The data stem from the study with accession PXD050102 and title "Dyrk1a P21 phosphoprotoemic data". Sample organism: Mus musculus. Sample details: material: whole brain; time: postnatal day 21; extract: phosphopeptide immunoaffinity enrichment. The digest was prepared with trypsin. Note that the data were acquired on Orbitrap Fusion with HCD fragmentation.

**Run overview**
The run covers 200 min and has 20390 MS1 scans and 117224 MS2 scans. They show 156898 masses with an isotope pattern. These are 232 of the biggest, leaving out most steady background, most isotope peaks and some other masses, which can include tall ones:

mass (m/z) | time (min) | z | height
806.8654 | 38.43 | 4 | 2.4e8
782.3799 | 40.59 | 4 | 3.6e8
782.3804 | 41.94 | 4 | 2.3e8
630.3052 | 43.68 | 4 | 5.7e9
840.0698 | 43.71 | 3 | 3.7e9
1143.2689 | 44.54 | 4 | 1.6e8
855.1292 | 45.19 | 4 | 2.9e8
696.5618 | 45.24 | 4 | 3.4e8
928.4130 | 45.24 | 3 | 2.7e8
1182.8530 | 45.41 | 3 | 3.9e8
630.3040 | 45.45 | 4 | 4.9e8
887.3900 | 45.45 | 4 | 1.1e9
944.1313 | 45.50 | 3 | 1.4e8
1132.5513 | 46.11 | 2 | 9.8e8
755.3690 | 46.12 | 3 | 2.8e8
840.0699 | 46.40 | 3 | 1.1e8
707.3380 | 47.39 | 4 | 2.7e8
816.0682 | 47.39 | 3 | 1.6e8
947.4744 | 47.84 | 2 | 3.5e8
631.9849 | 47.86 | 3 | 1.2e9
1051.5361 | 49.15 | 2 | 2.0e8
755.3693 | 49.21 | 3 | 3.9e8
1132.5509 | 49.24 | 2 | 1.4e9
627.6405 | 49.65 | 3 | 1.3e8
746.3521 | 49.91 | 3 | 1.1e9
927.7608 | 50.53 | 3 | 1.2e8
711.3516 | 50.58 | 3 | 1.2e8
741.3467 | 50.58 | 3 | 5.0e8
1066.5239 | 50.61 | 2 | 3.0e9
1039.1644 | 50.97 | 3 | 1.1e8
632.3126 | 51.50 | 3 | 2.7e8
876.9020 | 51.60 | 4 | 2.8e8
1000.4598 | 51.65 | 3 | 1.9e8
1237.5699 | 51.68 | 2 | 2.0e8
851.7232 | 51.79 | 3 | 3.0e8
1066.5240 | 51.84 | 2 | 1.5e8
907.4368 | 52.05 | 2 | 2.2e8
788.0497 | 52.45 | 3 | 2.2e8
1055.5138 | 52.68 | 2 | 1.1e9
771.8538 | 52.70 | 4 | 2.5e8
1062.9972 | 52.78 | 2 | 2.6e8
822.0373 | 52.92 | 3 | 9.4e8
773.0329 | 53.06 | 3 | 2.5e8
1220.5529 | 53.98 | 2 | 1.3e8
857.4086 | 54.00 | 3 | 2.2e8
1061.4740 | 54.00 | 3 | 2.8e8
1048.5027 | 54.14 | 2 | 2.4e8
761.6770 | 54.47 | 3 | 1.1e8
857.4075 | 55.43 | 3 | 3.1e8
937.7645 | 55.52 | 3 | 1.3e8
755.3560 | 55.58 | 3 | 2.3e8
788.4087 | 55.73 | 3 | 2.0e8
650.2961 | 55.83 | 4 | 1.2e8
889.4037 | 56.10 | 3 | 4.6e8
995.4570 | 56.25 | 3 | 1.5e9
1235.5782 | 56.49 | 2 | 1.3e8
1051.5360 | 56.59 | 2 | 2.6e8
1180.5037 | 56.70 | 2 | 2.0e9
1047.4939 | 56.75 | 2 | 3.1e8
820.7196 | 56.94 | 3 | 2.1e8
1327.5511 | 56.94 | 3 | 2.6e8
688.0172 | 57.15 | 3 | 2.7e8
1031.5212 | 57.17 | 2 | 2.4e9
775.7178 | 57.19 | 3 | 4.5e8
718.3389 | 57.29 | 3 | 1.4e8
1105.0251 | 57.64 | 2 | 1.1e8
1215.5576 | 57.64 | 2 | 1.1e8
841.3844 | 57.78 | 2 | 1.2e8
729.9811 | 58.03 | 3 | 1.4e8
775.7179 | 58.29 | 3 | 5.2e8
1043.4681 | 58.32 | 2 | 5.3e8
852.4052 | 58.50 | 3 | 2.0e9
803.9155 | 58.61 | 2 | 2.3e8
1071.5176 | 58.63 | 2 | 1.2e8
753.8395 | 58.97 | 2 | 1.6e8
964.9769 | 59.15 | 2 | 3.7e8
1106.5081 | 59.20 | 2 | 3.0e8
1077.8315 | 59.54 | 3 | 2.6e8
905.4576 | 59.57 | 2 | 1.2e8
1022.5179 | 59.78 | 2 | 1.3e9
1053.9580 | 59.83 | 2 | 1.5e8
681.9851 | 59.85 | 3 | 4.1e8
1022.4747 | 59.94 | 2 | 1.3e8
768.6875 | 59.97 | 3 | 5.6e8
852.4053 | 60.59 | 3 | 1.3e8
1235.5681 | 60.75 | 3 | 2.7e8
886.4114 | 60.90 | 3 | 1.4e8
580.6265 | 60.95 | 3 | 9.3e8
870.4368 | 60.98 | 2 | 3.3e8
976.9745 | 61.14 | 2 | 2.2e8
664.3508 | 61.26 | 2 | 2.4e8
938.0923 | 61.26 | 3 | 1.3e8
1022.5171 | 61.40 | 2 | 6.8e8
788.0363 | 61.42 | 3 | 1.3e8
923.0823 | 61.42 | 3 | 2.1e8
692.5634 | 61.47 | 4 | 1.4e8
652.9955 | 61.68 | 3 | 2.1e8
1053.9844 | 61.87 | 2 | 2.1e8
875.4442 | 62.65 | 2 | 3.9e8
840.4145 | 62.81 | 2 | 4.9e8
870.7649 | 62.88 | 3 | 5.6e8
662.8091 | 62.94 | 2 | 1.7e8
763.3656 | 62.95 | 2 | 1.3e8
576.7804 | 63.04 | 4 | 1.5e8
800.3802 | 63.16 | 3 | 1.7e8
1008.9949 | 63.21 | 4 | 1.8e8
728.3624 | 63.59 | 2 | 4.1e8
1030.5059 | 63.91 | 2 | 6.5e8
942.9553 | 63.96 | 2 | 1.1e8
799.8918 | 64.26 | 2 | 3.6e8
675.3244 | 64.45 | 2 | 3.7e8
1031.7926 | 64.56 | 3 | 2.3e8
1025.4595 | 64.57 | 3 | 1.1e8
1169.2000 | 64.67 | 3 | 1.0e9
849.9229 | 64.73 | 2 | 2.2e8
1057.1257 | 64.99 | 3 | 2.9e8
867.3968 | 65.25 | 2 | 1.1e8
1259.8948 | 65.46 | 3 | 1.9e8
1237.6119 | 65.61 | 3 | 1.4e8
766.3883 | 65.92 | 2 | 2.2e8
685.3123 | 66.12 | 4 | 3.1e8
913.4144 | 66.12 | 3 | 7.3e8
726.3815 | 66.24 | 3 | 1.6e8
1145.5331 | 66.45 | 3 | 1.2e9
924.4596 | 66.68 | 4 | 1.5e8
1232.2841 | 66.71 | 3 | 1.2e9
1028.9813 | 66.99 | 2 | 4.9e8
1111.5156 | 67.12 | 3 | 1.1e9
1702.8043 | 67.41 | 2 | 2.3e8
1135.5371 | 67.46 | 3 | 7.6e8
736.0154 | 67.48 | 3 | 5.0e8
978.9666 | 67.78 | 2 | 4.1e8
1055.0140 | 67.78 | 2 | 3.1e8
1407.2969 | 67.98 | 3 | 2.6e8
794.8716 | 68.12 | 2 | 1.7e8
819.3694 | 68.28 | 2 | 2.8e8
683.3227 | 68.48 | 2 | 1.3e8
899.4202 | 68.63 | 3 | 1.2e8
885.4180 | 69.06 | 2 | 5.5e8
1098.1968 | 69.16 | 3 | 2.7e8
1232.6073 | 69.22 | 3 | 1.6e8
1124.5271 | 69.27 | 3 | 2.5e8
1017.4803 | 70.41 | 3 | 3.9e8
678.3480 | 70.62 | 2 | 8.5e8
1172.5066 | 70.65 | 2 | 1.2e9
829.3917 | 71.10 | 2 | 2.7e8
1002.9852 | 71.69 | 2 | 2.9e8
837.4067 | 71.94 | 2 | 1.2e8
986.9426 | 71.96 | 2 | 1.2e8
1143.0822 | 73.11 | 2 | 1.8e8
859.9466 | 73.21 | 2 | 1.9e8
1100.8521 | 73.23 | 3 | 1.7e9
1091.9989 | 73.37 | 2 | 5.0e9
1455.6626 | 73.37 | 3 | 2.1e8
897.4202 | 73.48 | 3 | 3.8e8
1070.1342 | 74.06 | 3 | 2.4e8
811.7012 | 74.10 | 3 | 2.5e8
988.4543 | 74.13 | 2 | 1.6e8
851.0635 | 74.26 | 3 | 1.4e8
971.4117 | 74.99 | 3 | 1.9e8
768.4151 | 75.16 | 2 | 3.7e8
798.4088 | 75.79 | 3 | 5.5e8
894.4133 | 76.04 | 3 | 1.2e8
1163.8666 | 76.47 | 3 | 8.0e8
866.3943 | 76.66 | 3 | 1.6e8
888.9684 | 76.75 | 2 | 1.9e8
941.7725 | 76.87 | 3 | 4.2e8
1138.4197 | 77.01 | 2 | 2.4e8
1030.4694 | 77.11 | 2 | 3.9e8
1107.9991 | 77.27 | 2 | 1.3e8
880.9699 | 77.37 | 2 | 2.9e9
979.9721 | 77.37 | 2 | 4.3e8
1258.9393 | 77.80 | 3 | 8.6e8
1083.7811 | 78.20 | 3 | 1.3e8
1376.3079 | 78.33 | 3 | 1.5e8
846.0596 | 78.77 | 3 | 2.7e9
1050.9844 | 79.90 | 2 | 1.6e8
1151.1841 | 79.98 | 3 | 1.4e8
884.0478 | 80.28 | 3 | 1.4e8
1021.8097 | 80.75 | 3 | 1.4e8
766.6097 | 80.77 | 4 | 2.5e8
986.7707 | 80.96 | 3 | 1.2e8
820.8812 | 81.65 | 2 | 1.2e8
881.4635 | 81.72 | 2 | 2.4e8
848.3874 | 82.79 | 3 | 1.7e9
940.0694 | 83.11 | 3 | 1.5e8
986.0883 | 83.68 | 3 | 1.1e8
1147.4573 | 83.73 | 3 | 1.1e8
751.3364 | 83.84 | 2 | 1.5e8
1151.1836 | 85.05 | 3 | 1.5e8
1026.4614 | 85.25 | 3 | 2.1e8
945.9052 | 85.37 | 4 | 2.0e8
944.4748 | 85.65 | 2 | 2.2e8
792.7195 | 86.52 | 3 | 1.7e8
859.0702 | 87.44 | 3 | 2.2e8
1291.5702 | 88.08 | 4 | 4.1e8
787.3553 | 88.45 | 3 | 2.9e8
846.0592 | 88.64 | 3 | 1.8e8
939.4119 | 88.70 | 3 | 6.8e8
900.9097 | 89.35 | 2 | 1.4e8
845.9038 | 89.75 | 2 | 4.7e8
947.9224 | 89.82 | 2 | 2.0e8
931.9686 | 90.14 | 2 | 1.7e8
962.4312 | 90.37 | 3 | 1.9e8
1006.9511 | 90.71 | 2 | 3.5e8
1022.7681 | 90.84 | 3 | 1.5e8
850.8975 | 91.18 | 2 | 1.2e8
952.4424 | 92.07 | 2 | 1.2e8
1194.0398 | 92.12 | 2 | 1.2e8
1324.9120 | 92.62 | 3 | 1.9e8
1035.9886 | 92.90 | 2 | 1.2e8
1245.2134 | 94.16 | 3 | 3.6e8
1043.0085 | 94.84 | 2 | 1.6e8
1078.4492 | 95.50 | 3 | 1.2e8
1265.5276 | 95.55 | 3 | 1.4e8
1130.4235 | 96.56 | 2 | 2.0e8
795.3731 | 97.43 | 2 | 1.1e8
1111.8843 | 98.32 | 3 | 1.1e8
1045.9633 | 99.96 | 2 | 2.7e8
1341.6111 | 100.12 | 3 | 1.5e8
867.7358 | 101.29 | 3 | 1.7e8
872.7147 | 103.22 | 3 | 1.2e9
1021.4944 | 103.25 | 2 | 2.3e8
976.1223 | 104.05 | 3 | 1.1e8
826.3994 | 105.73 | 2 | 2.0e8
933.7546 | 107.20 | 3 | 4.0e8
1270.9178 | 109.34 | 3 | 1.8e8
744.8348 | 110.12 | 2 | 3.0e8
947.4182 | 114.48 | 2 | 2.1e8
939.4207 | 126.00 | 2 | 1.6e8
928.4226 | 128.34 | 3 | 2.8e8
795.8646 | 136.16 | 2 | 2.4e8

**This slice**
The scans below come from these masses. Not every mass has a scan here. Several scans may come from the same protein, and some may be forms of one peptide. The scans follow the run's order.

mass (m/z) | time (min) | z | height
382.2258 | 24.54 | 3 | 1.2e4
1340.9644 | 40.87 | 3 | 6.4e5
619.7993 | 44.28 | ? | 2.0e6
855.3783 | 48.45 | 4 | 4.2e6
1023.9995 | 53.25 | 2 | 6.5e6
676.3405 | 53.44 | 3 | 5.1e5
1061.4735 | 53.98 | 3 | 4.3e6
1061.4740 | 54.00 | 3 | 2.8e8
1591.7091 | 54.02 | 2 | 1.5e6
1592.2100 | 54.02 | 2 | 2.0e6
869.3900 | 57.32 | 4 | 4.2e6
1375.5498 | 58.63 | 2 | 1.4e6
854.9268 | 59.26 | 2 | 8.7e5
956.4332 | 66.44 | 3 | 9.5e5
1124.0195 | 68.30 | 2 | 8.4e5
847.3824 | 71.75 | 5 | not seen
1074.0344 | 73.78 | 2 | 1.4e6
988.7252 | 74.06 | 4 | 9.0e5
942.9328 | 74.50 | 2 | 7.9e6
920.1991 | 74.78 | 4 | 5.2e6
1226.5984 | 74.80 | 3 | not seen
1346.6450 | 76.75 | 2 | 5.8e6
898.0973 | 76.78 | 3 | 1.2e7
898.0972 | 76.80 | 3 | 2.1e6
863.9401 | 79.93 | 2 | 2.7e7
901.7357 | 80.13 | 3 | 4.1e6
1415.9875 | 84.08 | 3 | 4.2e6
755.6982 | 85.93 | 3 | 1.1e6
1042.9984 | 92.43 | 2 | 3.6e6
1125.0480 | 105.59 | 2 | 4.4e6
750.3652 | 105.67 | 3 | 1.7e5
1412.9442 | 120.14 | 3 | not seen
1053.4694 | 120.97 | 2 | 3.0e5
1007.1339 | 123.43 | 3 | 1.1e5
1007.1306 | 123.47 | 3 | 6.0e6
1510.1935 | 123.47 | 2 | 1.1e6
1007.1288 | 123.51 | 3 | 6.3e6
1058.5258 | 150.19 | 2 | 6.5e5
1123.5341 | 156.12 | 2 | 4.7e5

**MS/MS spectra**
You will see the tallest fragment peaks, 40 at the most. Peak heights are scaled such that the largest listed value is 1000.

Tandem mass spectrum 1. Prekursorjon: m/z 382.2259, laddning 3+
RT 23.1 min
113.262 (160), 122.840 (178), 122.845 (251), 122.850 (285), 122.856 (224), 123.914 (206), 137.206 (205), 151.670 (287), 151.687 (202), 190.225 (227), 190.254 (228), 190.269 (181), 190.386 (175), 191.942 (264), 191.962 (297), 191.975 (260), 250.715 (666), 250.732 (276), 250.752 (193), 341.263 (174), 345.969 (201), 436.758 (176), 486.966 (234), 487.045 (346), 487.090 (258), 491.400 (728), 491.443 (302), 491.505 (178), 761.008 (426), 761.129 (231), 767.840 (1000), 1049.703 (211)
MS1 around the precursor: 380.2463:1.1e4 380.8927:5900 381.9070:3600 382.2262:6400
What each peak is: none made
Suggested sequence: none found

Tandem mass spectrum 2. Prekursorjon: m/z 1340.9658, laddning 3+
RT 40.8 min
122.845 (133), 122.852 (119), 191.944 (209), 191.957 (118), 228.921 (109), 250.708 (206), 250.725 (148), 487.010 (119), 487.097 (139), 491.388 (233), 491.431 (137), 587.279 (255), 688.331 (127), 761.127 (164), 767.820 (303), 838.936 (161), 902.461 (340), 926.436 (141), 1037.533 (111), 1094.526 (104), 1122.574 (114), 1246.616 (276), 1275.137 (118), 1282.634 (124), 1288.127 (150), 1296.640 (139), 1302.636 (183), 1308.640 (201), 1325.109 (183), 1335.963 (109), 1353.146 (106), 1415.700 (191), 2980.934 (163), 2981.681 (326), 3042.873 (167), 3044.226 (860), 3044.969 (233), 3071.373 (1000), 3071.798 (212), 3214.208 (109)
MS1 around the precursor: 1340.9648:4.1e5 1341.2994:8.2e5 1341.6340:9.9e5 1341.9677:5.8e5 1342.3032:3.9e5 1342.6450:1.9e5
What each peak is:
587.279,y5
688.331,y6 +T
926.436,y8 +HT
1094.526,y10 +PA
1122.574,b7
902.461,b13^2+
1296.640,b21^2+
1288.127,b21-17^2+
Suggested sequence: (tmtpro)-TQSEESRPQSLQQPATSTTETPAS(ph)PAHTTPQTQN
Chance of being right: 0.55

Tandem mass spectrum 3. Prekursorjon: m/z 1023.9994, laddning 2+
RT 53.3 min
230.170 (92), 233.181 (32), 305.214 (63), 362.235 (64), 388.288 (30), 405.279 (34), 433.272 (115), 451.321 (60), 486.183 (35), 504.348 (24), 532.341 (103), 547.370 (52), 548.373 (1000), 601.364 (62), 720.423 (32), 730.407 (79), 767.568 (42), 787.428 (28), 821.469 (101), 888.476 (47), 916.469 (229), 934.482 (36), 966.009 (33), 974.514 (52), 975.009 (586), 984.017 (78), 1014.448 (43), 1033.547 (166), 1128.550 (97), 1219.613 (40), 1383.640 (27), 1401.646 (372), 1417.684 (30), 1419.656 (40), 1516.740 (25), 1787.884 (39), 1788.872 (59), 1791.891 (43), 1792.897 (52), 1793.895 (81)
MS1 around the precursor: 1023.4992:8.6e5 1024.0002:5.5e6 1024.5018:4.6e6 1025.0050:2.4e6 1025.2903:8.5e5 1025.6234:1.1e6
What each peak is:
451.321,y1 +K(tmtpro)
548.373,y2 +P
720.423,y4 +GD
821.469,y5 +T
1033.547,y7 +PD
1219.613,y9 +GE
362.235,b1 +(tmtpro)-G
433.272,b2 +A
532.341,b3 +V
1014.448,b7
1417.684,y11-98
1516.740,y12-98
601.364,b4-98
730.407,b5-98
787.428,b6-98
916.469,b7-98
1128.550,b9-98
1401.646,b12-98
405.279,a2
504.348,a3
975.009,precursor-98^2+
486.183,int(PDTGD)
305.214,intact tag
Suggested sequence: (tmtpro)-GAVS(ph)EGEPDTGDPK(tmtpro)
Chance of being right: 0.99

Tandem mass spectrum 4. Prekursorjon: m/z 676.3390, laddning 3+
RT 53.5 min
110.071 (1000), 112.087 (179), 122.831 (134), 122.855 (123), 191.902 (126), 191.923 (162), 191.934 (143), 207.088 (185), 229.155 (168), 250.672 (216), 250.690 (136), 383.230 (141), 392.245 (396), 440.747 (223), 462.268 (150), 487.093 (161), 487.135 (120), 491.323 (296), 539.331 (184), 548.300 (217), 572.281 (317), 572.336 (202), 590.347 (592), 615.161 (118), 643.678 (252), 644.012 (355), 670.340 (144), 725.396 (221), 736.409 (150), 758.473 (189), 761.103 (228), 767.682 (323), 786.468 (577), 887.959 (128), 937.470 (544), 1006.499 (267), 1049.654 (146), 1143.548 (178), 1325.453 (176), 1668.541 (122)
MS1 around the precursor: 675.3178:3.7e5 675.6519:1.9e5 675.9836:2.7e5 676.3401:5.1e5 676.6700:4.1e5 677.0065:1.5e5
What each peak is:
229.155,y2 +PL
383.230,y4 +PG
539.331,y5 +R
725.396,y7 +AD
937.470,y9 +PD
392.245,b1 +(tmtpro)-S
590.347,b3 +PT
786.468,b5 +PV
462.268,b6^2+ +H
1006.499,y10-98
1143.548,y11-98
572.281,y11-98^2+
572.336,b3-18
758.473,a5
643.678,precursor-98^3+
670.340,precursor-18^3+
110.071,imm(H)
112.087,imm(R-17)
644.012,precursor-98^3+ iso1
Suggested sequence: (tmtpro)-SPTPVHS(ph)PDADRPGPL
Chance of being right: 0.99

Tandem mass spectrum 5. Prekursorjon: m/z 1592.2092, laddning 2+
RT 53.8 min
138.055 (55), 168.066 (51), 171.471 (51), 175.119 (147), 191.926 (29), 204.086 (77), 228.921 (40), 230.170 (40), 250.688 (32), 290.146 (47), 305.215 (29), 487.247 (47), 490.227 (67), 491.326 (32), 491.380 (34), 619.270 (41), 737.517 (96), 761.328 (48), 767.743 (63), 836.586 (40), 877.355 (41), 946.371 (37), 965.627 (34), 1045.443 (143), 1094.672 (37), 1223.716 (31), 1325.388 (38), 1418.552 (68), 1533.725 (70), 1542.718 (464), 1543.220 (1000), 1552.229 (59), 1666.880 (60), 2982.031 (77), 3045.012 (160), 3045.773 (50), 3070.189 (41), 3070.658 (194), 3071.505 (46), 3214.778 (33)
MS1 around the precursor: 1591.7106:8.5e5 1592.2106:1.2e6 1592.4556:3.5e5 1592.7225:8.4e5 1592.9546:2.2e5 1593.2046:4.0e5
What each peak is:
175.119,y1 +R
290.146,y2 +D
490.227,y4 +AE
619.270,y5 +E
877.355,y7 +EE
737.517,b1 +(tmtpro)-K(tmtpro)
836.586,b2 +V
965.627,b3 +E
1094.672,b4 +E
1223.716,b5 +E
1666.880,b9
946.371,y8-98
1045.443,y9-98
1418.552,y12-98
1542.718,precursor-98^2+
305.215,intact tag
1543.220,precursor-98^2+ iso1
Suggested sequence: (tmtpro)-K(tmtpro)VEEEQEADEEDVS(ph)EEEAEDR picked at isotope +1
Chance of being right: 0.99

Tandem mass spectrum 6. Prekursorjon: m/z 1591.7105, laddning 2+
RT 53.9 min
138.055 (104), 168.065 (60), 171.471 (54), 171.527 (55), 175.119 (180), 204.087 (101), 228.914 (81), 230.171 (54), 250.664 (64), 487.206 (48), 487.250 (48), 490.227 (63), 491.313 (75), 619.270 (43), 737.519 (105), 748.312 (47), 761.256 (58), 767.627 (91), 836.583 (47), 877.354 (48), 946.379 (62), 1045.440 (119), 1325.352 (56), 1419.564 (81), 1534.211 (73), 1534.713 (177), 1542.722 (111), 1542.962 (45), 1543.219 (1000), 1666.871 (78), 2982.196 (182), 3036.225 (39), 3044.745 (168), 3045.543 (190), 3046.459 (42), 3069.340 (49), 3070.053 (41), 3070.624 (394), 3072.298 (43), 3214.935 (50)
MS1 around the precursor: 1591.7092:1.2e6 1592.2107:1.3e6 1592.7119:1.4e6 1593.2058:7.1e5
What each peak is:
175.119,y1 +R
490.227,y4 +AED
619.270,y5 +E
748.312,y6 +E
877.354,y7 +E
737.519,b1 +(tmtpro)-K(tmtpro)
836.583,b2 +V
1666.871,b9
946.379,y8-98
1045.440,y9-98
1542.722,precursor-98^2+
487.206,int(VEEE)
Suggested sequence: (tmtpro)-K(tmtpro)VEEEQEADEEDVS(ph)EEEAEDR
Chance of being right: 0.99

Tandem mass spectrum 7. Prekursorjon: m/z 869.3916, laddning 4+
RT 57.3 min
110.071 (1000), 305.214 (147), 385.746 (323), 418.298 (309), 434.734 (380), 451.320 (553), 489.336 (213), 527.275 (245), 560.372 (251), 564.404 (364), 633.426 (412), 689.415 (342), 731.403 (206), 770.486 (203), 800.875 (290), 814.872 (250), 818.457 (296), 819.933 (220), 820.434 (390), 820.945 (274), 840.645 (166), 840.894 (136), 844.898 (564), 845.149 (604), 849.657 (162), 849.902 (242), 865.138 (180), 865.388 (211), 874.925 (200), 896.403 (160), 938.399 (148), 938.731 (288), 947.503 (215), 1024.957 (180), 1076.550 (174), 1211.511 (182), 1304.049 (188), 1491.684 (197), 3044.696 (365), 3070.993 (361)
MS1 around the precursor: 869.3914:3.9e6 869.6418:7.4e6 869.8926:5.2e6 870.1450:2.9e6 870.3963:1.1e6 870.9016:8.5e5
What each peak is:
451.320,y1 +K(tmtpro)
564.404,y2 +L
731.403,y3 +S(ph)
434.734,y4^2+ +H
527.275,y7^2+ +GGA
418.298,b1 +(tmtpro)-I
489.336,b2 +A
560.372,b3 +A
689.415,b4 +E
818.457,b5 +E
947.503,b6 +E
1076.550,b7 +E
1491.684,b11
814.872,b12^2+ +H
896.403,b13^2+ +Y
1024.957,b15^2+ +QE
1211.511,b18^2+ +EED
1304.049,b21^2+ +GGA
633.426,y3-98
770.486,y4-98
385.746,y4-98^2+
874.925,y13-98^2+
844.898,precursor-98^4+
865.138,precursor-17^4+
110.071,imm(H)
305.214,intact tag
845.149,precursor-98^4+ iso1
865.388,precursor-17^4+ iso1
Suggested sequence: (tmtpro)-IAAEEEEENDGHYQEEEDGGAHS(ph)LK(tmtpro)
Chance of being right: 0.99

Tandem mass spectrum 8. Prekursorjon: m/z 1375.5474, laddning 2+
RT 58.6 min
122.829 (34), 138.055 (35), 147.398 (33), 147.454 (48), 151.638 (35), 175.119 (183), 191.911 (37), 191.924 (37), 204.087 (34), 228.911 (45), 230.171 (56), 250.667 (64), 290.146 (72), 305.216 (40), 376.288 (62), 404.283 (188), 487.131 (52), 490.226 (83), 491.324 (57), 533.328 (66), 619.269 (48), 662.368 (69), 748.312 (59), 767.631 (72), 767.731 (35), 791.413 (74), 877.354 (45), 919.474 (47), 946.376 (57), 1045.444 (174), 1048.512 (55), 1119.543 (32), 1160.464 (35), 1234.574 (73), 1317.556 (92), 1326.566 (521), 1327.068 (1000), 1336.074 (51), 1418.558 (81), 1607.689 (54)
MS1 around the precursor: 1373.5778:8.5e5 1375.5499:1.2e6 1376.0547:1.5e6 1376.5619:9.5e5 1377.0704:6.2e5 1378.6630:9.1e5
Compared with scan 6, this peptide measures about 432.33 Da lighter. Recurring here: that scan's y1, y4, y5, y6 and y7.
What each peak is:
175.119,y1 +R
290.146,y2 +D
490.226,y4 +AE
619.269,y5 +E
748.312,y6 +E
877.354,y7 +E
404.283,b1 +(tmtpro)-V
533.328,b2 +E
662.368,b3 +E
791.413,b4 +E
919.474,b5 +Q
1048.512,b6 +E
1119.543,b7 +A
1234.574,b8 +D
1607.689,b11 +EED
946.376,y8-98
1045.444,y9-98
1160.464,y10-98
1418.558,y12-98
376.288,a1
1326.566,precursor-98^2+
305.216,intact tag
1327.068,precursor-98^2+ iso1
Suggested sequence: (tmtpro)-VEEEQEADEEDVS(ph)EEEAEDR
Chance of being right: 0.99

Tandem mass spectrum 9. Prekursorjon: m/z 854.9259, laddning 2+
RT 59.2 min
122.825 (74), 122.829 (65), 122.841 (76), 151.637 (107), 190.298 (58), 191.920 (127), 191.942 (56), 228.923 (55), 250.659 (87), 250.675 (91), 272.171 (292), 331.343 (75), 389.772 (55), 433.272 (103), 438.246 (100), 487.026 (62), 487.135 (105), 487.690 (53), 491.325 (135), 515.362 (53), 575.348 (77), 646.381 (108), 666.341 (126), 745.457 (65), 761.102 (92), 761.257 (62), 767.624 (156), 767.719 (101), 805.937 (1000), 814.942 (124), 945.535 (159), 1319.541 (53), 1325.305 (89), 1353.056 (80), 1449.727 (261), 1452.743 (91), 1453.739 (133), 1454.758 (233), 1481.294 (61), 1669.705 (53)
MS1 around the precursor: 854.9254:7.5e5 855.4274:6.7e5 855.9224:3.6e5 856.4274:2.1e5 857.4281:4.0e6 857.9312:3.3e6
What each peak is:
272.171,y2 +PR
433.272,b1 +(tmtpro)-Q
575.348,b3 +AA
646.381,b4 +A
745.457,b5 +V
945.535,b7 +AE
438.246,y4-98
666.341,y6-98
805.937,precursor-98^2+
Suggested sequence: (tmtpro)-QAAAVAEPMPS(ph)PR
Chance of being right: 0.99

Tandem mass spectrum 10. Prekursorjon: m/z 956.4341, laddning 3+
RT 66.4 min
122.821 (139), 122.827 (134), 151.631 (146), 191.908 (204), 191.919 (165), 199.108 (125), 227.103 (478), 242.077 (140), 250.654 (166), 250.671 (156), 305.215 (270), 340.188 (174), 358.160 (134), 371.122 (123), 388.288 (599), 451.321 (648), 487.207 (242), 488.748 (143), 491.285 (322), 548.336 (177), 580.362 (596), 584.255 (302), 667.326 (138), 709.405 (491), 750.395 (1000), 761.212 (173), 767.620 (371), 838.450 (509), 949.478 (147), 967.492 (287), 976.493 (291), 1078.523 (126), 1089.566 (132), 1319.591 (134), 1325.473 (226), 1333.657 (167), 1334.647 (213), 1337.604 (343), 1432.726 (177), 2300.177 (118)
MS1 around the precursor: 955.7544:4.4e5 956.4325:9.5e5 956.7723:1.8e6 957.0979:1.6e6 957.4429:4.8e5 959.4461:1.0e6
What each peak is:
976.493,y8
488.748,y8^2+
1089.566,y9 +I
1333.657,y11 +DE
667.326,y11^2+
Suggested sequence: (tmtpro)-EDIS(ph)RDTEGM(ox)DEIDLAEMELR
Chance of being right: 0.45
Other possibilities: (tmtpro)-EDISRDT(ph)EGM(ox)DEIDLAEMELR (0.15)

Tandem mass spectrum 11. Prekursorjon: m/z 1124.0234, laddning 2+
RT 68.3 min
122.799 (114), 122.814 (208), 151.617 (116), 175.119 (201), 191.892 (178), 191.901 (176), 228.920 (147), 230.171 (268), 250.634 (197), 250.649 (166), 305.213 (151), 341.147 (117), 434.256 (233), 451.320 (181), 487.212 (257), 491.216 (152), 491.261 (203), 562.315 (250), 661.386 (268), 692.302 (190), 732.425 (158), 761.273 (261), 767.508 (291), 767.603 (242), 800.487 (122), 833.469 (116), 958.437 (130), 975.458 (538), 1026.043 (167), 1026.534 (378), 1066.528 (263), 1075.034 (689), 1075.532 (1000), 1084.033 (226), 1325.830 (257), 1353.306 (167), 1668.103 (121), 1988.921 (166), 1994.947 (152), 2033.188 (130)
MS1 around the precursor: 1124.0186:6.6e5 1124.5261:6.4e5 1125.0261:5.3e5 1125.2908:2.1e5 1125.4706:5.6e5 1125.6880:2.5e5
What each peak is:
175.119,y1 +R
692.302,y5
975.458,y8 +PSV
434.256,b1 +(tmtpro)-E
562.315,b2 +Q
661.386,b3 +V
732.425,b4 +A
833.469,b5 +T
958.437,y8-17
1075.034,precursor-98^2+
305.213,intact tag
1075.532,precursor-98^2+ iso1
Suggested sequence: (tmtpro)-EQVATSGQS(ph)PSVC(cam)DLER
Chance of being right: 0.65
Other possibilities: (tmtpro)-EQVATS(ph)GQSPSVC(cam)DLER (0.35)

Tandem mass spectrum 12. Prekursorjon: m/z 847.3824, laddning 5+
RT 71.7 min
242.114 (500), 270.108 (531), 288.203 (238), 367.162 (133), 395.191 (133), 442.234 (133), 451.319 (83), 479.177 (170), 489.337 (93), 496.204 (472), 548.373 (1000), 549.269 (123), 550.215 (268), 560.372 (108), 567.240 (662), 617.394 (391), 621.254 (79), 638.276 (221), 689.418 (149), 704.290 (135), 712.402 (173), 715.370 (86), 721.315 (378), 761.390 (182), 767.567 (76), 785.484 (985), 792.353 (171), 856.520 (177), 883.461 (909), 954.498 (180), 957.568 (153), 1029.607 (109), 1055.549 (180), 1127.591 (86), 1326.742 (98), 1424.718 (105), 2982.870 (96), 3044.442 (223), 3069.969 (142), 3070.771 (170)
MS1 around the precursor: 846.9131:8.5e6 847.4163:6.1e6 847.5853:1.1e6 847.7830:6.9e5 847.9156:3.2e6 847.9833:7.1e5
What each peak is:
288.203,y2 +LR
489.337,b2 +(tmtpro)-IA
560.372,b3 +A
689.418,b4 +E
Suggested sequence: (tmtpro)-IAAEEEEENDGHYQEEEDGGAHS(ph)LK(tmtpro)DVC(cam)DLR
Chance of being right: 0.35
Other possibilities: (tmtpro)-IAAEEEEENDGHY(ph)QEEEDGGAHSLK(tmtpro)DVC(cam)DLR (0.25)

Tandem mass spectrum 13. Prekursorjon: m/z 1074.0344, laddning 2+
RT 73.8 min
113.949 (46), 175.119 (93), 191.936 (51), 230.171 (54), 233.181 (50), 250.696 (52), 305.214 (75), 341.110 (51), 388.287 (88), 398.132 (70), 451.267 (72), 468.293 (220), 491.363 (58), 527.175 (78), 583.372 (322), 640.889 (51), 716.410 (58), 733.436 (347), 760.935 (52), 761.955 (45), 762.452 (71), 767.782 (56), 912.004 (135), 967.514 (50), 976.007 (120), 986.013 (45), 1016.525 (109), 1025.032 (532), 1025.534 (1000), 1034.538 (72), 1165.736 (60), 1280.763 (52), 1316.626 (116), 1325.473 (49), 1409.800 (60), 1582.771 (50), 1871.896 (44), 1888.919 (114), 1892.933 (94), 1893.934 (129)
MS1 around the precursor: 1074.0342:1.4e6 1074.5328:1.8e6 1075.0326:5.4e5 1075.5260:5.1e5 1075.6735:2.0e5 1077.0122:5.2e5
What each peak is:
175.119,y1 +R
468.293,y4 +PPV
733.436,y7 +PPA
1165.736,y8 +K(tmtpro)
583.372,y8^2+
1280.763,y9 +D
640.889,y9^2+
1409.800,y10 +E
761.955,y11^2+ +L
912.004,y14^2+ +NGE
451.267,y4-17
716.410,y7-17
341.110,b3-98
398.132,b4-98
527.175,b5-98
1316.626,b9-98
1025.032,precursor-98^2+
305.214,intact tag
762.452,y11^2+ iso1
1025.534,precursor-98^2+ iso1
Suggested sequence: (ac)-S(ph)DNGELEDK(tmtpro)PPAPPVR
Chance of being right: 0.90

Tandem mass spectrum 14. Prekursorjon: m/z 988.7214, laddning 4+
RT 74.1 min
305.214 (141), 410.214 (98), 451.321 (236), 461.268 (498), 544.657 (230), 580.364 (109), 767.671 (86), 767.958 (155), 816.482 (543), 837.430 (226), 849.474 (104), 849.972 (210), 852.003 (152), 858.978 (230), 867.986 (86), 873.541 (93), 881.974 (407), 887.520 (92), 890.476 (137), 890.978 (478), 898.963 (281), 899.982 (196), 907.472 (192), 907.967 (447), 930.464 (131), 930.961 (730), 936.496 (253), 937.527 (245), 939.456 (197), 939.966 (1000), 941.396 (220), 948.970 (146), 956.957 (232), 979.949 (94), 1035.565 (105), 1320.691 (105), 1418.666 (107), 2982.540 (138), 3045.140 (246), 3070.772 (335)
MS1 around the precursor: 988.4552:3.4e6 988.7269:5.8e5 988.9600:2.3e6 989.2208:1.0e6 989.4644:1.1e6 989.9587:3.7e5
What each peak is:
451.321,y1 +K(tmtpro)
767.958,y11^2+
816.482,y12^2+ +P
544.657,y12^3+
852.003,y13^2+ +A
887.520,y14^2+ +A
837.430,b6
936.496,b7 +V
1035.565,b8 +V
305.214,intact tag
Suggested sequence: (tmtpro)-GSETSAVVT(ph)EEDDDDEDAAPPVIAPRPDHTK(tmtpro)
Chance of being right: 0.90

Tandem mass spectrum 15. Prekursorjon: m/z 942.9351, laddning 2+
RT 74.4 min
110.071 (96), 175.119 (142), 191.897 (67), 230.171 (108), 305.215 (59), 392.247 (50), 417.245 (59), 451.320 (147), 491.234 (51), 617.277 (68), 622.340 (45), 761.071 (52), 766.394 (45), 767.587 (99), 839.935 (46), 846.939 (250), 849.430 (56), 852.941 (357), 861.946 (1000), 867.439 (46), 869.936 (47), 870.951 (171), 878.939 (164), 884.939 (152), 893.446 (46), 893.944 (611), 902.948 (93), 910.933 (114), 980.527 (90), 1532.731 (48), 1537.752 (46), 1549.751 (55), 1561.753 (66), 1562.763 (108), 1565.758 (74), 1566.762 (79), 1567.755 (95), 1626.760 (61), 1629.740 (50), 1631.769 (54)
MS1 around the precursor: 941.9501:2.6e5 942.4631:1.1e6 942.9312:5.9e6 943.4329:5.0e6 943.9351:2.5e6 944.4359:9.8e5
What each peak is:
175.119,y1 +R
417.245,y3 +LE
392.247,b1 +(tmtpro)-S
622.340,b3 +ET
766.394,b5 +GS
867.439,b6 +T
980.527,b7 +I
849.430,b6-18
893.944,precursor-98^2+
910.933,precursor-64^2+
305.215,intact tag
Suggested sequence: (tmtpro)-SETGSTISM(ox)SS(ph)LER
Chance of being right: 0.40
Other possibilities: (tmtpro)-SETGSTIS(ph)M(ox)SSLER (0.35); (tmtpro)-SETGSTISM(ox)S(ph)SLER (0.25)

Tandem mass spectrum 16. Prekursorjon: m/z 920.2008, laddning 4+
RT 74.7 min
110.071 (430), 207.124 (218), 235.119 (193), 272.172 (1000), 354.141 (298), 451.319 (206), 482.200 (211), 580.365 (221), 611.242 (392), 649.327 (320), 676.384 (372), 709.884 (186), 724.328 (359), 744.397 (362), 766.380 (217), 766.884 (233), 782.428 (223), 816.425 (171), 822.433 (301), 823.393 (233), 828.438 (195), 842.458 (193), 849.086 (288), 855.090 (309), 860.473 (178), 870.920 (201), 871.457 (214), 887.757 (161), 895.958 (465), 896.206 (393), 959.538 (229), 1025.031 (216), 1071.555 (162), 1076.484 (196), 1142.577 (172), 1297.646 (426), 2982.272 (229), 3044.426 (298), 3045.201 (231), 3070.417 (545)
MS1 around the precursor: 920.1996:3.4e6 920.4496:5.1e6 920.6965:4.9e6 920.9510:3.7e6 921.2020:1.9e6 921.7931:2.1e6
What each peak is:
451.319,y1 +K(tmtpro)
580.365,y2 +E
782.428,y4 +SD
1071.555,y7 +STT
1297.646,y9 +PE
649.327,y9^2+
766.380,y11^2+ +PH
871.457,y13^2+ +PL
1076.484,y16^2+ +QDS(ph)
676.384,b3 +(tmtpro)-IEE
860.473,b5 +PS
959.538,b6 +V
842.458,b5-18
1025.031,b16-98^2+
482.200,int(THQD)
110.071,imm(H)
766.884,y11^2+ iso1
Suggested sequence: (tmtpro)-IEEPSVVETTHQDS(ph)PLPHPESTTSDEK(tmtpro)
Chance of being right: 0.75
Other possibilities: (tmtpro)-IEEPSVVET(ph)THQDSPLPHPESTTSDEK(tmtpro) (0.10); (tmtpro)-IEEPSVVETT(ph)HQDSPLPHPESTTSDEK(tmtpro) (0.05)

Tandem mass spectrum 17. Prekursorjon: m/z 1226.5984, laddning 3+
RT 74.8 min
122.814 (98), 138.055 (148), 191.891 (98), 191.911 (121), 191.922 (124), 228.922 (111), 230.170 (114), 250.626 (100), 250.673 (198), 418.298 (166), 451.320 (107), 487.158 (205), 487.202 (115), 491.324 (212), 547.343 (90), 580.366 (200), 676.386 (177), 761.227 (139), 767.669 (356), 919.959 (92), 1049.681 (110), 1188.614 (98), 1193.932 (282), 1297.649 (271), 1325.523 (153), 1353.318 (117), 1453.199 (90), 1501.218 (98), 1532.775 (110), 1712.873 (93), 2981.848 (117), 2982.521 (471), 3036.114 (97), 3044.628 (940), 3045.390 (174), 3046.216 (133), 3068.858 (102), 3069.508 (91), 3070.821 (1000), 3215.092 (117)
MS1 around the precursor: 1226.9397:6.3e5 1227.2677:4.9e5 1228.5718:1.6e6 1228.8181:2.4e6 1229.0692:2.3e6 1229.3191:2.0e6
What each peak is:
451.320,y1 +K(tmtpro)
580.366,y2 +E
1297.649,y9
418.298,b1 +(tmtpro)-I
547.343,b2 +E
676.386,b3 +E
919.959,b14-98^2+
1193.932,precursor-98^3+
Suggested sequence: (tmtpro)-IEEPS(ph)VVETTHQDSPLPHPESTTSDEK(tmtpro)
Chance of being right: 0.70
Other possibilities: (tmtpro)-IEEPSVVETTHQDS(ph)PLPHPESTTSDEK(tmtpro) (0.10); (tmtpro)-IEEPSVVET(ph)THQDSPLPHPESTTSDEK(tmtpro) (0.05)

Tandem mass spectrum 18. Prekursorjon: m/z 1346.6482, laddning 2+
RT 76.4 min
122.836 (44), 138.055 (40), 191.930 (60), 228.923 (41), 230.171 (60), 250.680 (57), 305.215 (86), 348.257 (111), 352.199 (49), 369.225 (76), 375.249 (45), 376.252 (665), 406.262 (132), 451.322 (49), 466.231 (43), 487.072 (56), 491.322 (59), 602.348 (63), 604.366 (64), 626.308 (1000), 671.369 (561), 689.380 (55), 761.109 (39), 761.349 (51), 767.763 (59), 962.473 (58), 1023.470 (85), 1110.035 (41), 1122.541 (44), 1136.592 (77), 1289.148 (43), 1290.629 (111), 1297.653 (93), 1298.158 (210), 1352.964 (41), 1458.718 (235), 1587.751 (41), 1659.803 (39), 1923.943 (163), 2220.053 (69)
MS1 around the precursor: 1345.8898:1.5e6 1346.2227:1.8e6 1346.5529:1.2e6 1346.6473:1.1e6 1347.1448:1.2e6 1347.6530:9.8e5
What each peak is:
369.225,y3 +PPR
626.308,y5 +PC(cam)
1023.470,y10
1122.541,y11 +V
1290.629,y13 +PA
1458.718,y15 +PA
1587.751,y16 +E
1923.943,y20
962.473,y20^2+
376.252,b1 +(tmtpro)-A
602.348,b3 +PE
352.199,y3-17
1110.035,y23-98^2+
671.369,b4-98
1136.592,b9-98
348.257,a1
1297.653,precursor-98^2+
466.231,int(PPAAE)
305.215,intact tag
1298.158,precursor-98^2+ iso1
Suggested sequence: (tmtpro)-APES(ph)PPAAEPAPAVGPAGDPC(cam)PPR
Chance of being right: 0.90

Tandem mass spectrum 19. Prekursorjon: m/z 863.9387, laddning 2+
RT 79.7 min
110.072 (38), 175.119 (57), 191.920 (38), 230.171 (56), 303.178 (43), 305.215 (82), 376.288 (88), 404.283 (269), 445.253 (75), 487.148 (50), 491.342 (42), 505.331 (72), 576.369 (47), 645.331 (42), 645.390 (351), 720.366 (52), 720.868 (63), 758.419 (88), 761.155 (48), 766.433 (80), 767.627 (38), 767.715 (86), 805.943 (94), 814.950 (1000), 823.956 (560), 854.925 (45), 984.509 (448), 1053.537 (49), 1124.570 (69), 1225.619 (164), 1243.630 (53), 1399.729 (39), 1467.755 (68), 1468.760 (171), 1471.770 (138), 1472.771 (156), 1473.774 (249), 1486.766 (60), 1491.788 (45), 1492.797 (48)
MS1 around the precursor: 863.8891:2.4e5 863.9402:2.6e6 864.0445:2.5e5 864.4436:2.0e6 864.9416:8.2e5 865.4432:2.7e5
What each peak is:
175.119,y1 +R
303.178,y3 +AG
445.253,y5 +AA
645.331,y7 +AE
758.419,y8 +L
984.509,y10 +PE
404.283,b1 +(tmtpro)-V
505.331,b2 +T
576.369,b3 +A
1053.537,y11-98
1124.570,y12-98
1225.619,y13-98
645.390,b4-98
376.288,a1
814.950,precursor-98^2+
854.925,precursor-18^2+
305.215,intact tag
Suggested sequence: (tmtpro)-VTAS(ph)PELAEAAAGR
Chance of being right: 0.99

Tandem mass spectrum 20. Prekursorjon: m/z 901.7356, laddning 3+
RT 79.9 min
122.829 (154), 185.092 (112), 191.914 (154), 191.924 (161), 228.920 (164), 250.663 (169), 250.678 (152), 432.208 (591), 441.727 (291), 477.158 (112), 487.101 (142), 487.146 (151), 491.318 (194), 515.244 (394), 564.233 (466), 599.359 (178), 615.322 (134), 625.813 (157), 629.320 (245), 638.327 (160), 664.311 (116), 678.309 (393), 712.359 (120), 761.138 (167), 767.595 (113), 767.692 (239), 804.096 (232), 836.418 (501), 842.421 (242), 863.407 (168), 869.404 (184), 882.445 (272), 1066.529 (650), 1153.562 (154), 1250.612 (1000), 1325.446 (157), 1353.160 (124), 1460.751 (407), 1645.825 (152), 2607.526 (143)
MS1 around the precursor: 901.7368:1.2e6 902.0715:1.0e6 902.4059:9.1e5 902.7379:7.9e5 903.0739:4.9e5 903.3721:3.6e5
What each peak is:
882.445,y10
441.727,y10^2+
1066.529,y12 +PS
1153.562,y13 +S
1250.612,y14 +P
625.813,y14^2+
1460.751,y16 +PL
678.309,b9-98^2+
Suggested sequence: (tmtpro)-SRS(ph)PS(ph)PS(ph)PLPSPSPGSGPSAGPR
Chance of being right: 0.25
Other possibilities: (tmtpro)-S(ph)RSPS(ph)PS(ph)PLPSPSPGSGPSAGPR (0.15); (tmtpro)-S(ph)RS(ph)PSPS(ph)PLPSPSPGSGPSAGPR (0.15)

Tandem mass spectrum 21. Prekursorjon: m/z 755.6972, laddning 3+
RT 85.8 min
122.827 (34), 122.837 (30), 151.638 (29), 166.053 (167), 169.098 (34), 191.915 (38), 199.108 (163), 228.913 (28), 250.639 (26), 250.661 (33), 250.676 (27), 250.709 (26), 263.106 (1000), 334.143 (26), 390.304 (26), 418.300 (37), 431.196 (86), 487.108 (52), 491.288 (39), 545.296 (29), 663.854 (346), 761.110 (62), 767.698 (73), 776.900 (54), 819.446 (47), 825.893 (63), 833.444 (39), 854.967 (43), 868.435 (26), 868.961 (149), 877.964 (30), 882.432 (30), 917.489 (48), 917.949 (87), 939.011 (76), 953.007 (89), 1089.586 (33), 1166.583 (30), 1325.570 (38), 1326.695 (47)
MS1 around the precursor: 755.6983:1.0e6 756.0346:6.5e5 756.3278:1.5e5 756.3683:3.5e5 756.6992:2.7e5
What each peak is:
166.053,y1 +M(ox)
263.106,y2 +P
334.143,y3 +A
431.196,y4 +P
418.300,b1 +(tmtpro)-L
1089.586,b7
545.296,b7^2+
825.893,b12^2+
882.432,b13^2+ +L
917.949,b14^2+ +A
199.108,y2-64
1326.695,b10-98
663.854,b10-98^2+
776.900,b12-98^2+
833.444,b13-98^2+
868.961,b14-98^2+
917.489,b15-98^2+
953.007,b16-98^2+
390.304,a1
169.098,int(AP)
Suggested sequence: (tmtpro)-LGAEEERPGT(ph)PELAPAPM(ox)
Chance of being right: 0.99

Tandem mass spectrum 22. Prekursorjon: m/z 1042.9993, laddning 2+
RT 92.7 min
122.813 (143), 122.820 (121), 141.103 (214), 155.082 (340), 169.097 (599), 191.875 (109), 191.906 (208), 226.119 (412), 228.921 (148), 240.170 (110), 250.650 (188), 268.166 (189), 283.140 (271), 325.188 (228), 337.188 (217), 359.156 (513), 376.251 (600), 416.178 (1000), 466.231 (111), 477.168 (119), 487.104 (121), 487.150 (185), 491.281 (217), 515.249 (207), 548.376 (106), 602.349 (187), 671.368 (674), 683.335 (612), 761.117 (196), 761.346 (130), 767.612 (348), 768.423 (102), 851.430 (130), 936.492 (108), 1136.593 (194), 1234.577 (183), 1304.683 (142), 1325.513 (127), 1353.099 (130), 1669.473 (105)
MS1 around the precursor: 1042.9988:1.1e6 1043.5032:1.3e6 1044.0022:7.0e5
Compared with scan 18, this peptide measures about 607.30 Da lighter. Shared peaks include scan 18's b1 and b3. Shifted by that mass: scan 18's y10 to 416.178 (y5 here), y11 to 515.249 (y6 here), y13 to 683.335 (y8 here), y15 to 851.430 (y10 here).
What each peak is:
359.156,y4
416.178,y5 +G
515.249,y6 +V
683.335,y8 +PA
851.430,y10 +PA
376.251,b1 +(tmtpro)-A
602.349,b3 +PE
1234.577,b9
671.368,b4-98
768.423,b5-98
936.492,b7-98
1136.593,b9-98
1304.683,b11-98
141.103,int(PA-28)
155.082,int(GP)
169.097,int(PA)
226.119,int(GPA)
268.166,int(PAV)
283.140,int(GPAG)
325.188,int(PAVG)
337.188,int(PPAA)
466.231,int(PPAAE)
Suggested sequence: (tmtpro)-APES(ph)PPAAEPAPAVGPAGD
Chance of being right: 0.99

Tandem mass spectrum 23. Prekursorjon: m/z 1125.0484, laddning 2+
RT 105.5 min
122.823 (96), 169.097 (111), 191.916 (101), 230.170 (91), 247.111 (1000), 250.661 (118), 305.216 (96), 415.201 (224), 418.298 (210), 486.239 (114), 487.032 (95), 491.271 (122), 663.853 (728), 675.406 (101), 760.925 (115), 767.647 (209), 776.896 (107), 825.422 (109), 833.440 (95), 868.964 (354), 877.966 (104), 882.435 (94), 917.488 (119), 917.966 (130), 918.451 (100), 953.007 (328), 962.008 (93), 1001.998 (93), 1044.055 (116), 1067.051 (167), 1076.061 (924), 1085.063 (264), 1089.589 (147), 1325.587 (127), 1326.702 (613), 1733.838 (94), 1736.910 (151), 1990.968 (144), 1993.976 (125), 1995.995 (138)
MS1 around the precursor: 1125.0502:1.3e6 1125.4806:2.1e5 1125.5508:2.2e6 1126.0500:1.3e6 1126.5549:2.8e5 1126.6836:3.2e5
Relative to scan 21, the neutral mass is about 15.99 Da lighter. Recurring here: scan 21's b1, b7, b13^2+ and b14^2+. Shifted by that mass: that scan's y2 to 247.111, y4 to 415.201.
What each peak is:
247.111,y2 +PM
415.201,y4 +PA
486.239,y5 +A
825.422,y8 +PEL
418.298,b1 +(tmtpro)-L
675.406,b4 +GAE
1089.589,b7 +EER
882.435,b13^2+
917.966,b14^2+ +A
1001.998,b16^2+ +PA
1733.838,y17-98
1326.702,b10-98
663.853,b10-98^2+
776.896,b12-98^2+
833.440,b13-98^2+
1736.910,b14-98
868.964,b14-98^2+
917.488,b15-98^2+
953.007,b16-98^2+
1076.061,precursor-98^2+
169.097,int(AP)
305.216,intact tag
Suggested sequence: (tmtpro)-LGAEEERPGT(ph)PELAPAPM
Chance of being right: 0.99

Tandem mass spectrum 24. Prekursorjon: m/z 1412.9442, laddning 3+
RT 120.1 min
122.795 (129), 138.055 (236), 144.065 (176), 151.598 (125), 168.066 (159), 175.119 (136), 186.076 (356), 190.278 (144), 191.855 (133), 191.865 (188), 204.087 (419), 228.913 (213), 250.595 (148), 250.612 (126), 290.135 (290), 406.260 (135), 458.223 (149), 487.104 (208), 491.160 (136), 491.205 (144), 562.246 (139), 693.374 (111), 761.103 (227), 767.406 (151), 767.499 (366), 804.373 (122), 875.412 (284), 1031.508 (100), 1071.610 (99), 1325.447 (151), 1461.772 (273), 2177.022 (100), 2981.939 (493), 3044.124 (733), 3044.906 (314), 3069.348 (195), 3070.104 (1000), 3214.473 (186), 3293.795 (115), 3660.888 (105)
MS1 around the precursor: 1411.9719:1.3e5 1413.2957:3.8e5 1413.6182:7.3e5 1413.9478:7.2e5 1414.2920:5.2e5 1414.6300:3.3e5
What each peak is: none made
Suggested sequence: unassigned

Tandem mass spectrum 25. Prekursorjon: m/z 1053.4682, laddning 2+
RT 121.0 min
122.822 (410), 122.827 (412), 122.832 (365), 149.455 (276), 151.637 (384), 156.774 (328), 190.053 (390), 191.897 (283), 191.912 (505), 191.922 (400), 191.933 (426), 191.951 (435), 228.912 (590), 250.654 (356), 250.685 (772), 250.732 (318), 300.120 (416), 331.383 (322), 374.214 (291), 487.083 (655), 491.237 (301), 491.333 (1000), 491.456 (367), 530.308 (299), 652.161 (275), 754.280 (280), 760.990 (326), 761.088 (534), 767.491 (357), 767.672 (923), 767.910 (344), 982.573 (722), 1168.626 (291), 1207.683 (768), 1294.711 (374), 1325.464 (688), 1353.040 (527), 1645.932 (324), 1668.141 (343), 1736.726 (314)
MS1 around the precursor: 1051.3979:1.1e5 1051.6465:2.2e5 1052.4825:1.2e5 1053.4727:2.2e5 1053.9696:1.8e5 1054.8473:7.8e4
What each peak is:
374.214,y4
530.308,y6 +GV
982.573,y10
1207.683,y12 +PQ
1294.711,y13 +S
190.053,b1 +(ac)-M(ox)
Suggested sequence: (ac)-M(ox)ENS(ph)PDSPQPLELGVAAGR
Chance of being right: 0.85

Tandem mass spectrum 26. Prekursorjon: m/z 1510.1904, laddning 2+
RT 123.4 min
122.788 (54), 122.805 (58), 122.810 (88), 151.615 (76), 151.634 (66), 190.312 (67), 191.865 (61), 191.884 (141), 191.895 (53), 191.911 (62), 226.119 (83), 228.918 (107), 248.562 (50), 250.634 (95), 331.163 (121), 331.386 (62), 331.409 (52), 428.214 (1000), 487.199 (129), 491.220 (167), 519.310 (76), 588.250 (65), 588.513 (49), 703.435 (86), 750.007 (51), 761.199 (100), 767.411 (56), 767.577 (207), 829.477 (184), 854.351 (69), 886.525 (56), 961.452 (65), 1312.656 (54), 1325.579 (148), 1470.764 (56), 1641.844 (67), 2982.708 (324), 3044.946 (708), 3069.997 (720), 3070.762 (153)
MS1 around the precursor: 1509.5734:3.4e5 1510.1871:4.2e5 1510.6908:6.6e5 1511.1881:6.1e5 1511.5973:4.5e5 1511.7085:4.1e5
What each peak is:
331.163,y4
428.214,y5 +P
588.250,y6 +C(cam)
519.310,b2 +(tmtpro)-VD
703.435,b4 +LA
829.477,b6-98
1312.656,b10-98
1470.764,b12-98
226.119,int(PGA)
Suggested sequence: (tmtpro)-VDLAGS(ph)PEQEASGLPDPQQQC(cam)PPGAS
Chance of being right: 0.70
Other possibilities: (tmtpro)-VDLAGSPEQEAS(ph)GLPDPQQQC(cam)PPGAS (0.20)

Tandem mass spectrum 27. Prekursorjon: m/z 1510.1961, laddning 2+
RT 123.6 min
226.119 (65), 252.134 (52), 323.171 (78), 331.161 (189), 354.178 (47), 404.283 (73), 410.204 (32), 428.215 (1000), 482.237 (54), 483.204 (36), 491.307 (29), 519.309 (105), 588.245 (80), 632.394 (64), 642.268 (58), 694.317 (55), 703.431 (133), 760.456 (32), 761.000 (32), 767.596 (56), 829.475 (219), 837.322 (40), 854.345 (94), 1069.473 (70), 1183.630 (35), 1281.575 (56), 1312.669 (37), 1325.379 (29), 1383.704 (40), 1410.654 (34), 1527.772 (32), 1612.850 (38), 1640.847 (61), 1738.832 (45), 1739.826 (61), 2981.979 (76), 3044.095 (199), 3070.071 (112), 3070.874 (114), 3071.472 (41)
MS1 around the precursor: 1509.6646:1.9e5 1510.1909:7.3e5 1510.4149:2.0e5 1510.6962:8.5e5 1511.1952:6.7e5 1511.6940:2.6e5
What each peak is:
331.161,y4
428.215,y5 +P
588.245,y6 +C(cam)
1069.473,y10
404.283,b1 +(tmtpro)-V
519.309,b2 +D
632.394,b3 +L
703.431,b4 +A
760.456,b5 +G
1410.654,b10
1738.832,b14
410.204,y5-18
829.475,b6-98
1183.630,b9-98
1312.669,b10-98
1383.704,b11-98
1527.772,b13-98
1640.847,b14-98
226.119,int(PQ)
252.134,int(PPG)
323.171,int(PPGA)
354.178,int(PQQ)
482.237,int(PQQQ)
483.204,int(QC(cam)PP)
642.268,int(PQQQC(cam))
694.317,int(PDPQQQ)
1739.826,b14 iso1
Suggested sequence: (tmtpro)-VDLAGS(ph)PEQEASGLPDPQQQC(cam)PPGAS
Chance of being right: 0.99

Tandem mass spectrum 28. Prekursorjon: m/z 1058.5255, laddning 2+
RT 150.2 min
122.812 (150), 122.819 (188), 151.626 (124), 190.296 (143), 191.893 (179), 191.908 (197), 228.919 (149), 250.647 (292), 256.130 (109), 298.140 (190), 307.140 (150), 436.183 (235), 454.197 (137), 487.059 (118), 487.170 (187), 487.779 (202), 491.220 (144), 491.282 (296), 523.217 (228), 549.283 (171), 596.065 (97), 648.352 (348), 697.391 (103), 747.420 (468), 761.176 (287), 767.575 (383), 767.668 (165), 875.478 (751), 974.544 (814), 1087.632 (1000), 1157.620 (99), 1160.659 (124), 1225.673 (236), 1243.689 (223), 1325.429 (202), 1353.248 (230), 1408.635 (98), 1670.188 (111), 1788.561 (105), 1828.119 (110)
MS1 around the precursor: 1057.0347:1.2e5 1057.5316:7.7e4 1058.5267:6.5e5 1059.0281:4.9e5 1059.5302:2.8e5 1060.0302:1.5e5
What each peak is:
549.283,b2 +(tmtpro)-ED
648.352,b3 +V
747.420,b4 +V
875.478,b5 +Q
974.544,b6 +V
1087.632,b7 +L
1243.689,b9-98
298.140,int(PAE)
Suggested sequence: (tmtpro)-EDVVQVLSS(ph)PAESSSVV
Chance of being right: 0.70
Other possibilities: (tmtpro)-EDVVQVLSSPAES(ph)SSVV (0.05)

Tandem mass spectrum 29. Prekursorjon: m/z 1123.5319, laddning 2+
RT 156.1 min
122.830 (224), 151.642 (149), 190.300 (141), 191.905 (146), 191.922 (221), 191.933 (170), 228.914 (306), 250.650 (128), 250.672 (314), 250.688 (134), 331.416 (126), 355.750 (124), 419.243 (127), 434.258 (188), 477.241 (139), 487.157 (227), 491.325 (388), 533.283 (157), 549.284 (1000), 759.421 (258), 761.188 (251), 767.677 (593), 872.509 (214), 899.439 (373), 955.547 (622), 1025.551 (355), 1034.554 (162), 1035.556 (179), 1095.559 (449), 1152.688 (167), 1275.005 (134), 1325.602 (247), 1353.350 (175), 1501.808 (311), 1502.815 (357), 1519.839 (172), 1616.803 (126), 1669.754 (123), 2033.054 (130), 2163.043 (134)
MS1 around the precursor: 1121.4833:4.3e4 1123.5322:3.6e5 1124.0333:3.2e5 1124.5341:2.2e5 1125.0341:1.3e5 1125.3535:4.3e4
What each peak is:
419.243,y3 +PFR
533.283,y4 +N
434.258,b1 +(tmtpro)-E
549.284,b2 +D
759.421,b4 +PL
872.509,b5 +L
899.439,y8-98
1095.559,y10-98
955.547,b6-98
Suggested sequence: (tmtpro)-EDPLLT(ph)PVPAS(ph)ENPFR
Chance of being right: 0.99

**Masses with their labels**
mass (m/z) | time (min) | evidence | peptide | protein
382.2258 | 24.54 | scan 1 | unlabelled | -
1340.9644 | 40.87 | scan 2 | (tmtpro)-TQSEESRPQSLQQPATSTTETPAS(ph)PAHTTPQTQN (uncertain) | Atf2, if the peptide is right
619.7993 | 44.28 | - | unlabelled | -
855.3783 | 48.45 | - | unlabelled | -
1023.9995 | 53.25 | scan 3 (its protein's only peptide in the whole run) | (tmtpro)-GAVS(ph)EGEPDTGDPK(tmtpro) | Rcor2 (rests on one peptide)
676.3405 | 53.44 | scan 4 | (tmtpro)-SPTPVHS(ph)PDADRPGPL | Shank3
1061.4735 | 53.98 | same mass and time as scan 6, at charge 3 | (tmtpro)-K(tmtpro)VEEEQEADEEDVS(ph)EEEAEDR | Tmx1
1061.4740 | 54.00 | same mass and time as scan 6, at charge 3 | (tmtpro)-K(tmtpro)VEEEQEADEEDVS(ph)EEEAEDR | Tmx1
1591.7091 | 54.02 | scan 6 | (tmtpro)-K(tmtpro)VEEEQEADEEDVS(ph)EEEAEDR | Tmx1
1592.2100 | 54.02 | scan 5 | (tmtpro)-K(tmtpro)VEEEQEADEEDVS(ph)EEEAEDR picked at isotope +1 | Tmx1
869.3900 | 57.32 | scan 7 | (tmtpro)-IAAEEEEENDGHYQEEEDGGAHS(ph)LK(tmtpro) | Atg2b
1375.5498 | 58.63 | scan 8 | (tmtpro)-VEEEQEADEEDVS(ph)EEEAEDR | Tmx1
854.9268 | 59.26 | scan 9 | (tmtpro)-QAAAVAEPMPS(ph)PR | Shank3
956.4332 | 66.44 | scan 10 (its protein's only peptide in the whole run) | (tmtpro)-EDIS(ph)RDTEGM(ox)DEIDLAEMELR (only a guess) | Atp2b4, if the peptide is right (rests on one peptide)
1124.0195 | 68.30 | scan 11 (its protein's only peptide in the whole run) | (tmtpro)-EQVATSGQS(ph)PSVC(cam)DLER (site uncertain) | Abcc10 (rests on one peptide)
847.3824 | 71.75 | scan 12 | (tmtpro)-IAAEEEEENDGHYQEEEDGGAHS(ph)LK(tmtpro)DVC(cam)DLR (only a guess) | Atg2b, if the peptide is right
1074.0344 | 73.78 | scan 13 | (ac)-S(ph)DNGELEDK(tmtpro)PPAPPVR | Pak2
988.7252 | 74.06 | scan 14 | (tmtpro)-GSETSAVVT(ph)EEDDDDEDAAPPVIAPRPDHTK(tmtpro) | Pak2
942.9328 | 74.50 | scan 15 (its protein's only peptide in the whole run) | (tmtpro)-SETGSTISM(ox)SS(ph)LER (site uncertain) | Adgrb3 (rests on one peptide)
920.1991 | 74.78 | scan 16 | (tmtpro)-IEEPSVVETTHQDS(ph)PLPHPESTTSDEK(tmtpro) (site uncertain) | Atf2
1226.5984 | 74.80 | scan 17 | (tmtpro)-IEEPS(ph)VVETTHQDSPLPHPESTTSDEK(tmtpro) (site uncertain) | Atf2
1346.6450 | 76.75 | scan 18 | (tmtpro)-APES(ph)PPAAEPAPAVGPAGDPC(cam)PPR | Polr2m
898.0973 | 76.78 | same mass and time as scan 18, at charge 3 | (tmtpro)-APES(ph)PPAAEPAPAVGPAGDPC(cam)PPR | Polr2m
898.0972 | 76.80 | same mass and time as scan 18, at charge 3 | (tmtpro)-APES(ph)PPAAEPAPAVGPAGDPC(cam)PPR | Polr2m
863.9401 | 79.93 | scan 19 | (tmtpro)-VTAS(ph)PELAEAAAGR | Mindy2
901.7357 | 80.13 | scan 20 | (tmtpro)-SRS(ph)PS(ph)PS(ph)PLPSPSPGSGPSAGPR (only a guess) | Shank3, if the peptide is right
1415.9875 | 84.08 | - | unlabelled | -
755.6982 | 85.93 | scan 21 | (tmtpro)-LGAEEERPGT(ph)PELAPAPM(ox) | Shank3
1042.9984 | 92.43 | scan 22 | (tmtpro)-APES(ph)PPAAEPAPAVGPAGD | Polr2m
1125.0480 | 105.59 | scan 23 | (tmtpro)-LGAEEERPGT(ph)PELAPAPM | Shank3
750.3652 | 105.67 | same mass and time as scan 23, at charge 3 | (tmtpro)-LGAEEERPGT(ph)PELAPAPM | Shank3
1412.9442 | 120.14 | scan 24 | unlabelled | -
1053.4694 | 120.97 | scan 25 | (ac)-M(ox)ENS(ph)PDSPQPLELGVAAGR | Mindy2
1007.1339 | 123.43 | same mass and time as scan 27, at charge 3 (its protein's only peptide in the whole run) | (tmtpro)-VDLAGS(ph)PEQEASGLPDPQQQC(cam)PPGAS | Gpsm1 (rests on one peptide)
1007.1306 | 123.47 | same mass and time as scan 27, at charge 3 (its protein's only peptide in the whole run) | (tmtpro)-VDLAGS(ph)PEQEASGLPDPQQQC(cam)PPGAS | Gpsm1 (rests on one peptide)
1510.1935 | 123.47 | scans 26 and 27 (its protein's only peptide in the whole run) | (tmtpro)-VDLAGS(ph)PEQEASGLPDPQQQC(cam)PPGAS | Gpsm1 (rests on one peptide)
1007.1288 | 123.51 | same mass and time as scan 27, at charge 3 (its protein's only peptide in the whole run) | (tmtpro)-VDLAGS(ph)PEQEASGLPDPQQQC(cam)PPGAS | Gpsm1 (rests on one peptide)
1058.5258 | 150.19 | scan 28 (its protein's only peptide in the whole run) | (tmtpro)-EDVVQVLSS(ph)PAESSSVV (uncertain) | Nradd, if the peptide is right (rests on one peptide)
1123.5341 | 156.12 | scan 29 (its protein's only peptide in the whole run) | (tmtpro)-EDPLLT(ph)PVPAS(ph)ENPFR | Gng2 (rests on one peptide)

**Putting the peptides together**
- Scans 4, 9, 21 and 23: 3 peptides of SH3 and multiple ankyrin repeat domains protein 3 (Shank3, Q4ACU6). These scans cover residues 1128-1143 and 1225-1255 of its 1730 residues. Scan 20 may belong here too.
- Scans 5, 6 and 8: 2 peptides of Thioredoxin-related transmembrane protein 1 (Tmx1, Q8VBT0). These scans cover residues 232-252 of its 278 residues.
- Scans 13 and 14: 2 peptides of Serine/threonine-protein kinase PAK 2 (Pak2, Q8CIN4). These scans cover residues 2-17 and 161-191 of its 524 residues.
- Scans 18 and 22: 2 peptides of Polymerase (RNA) II (DNA directed) polypeptide M (Polr2m, A0A3B2WBC6). These scans cover residues 7-30 of its 84 residues.
- Scans 19 and 25: 2 peptides of Ubiquitin carboxyl-terminal hydrolase MINDY-2 (Mindy2, Q6PDI6). These scans cover residues 1-19 and 96-109 of its 601 residues.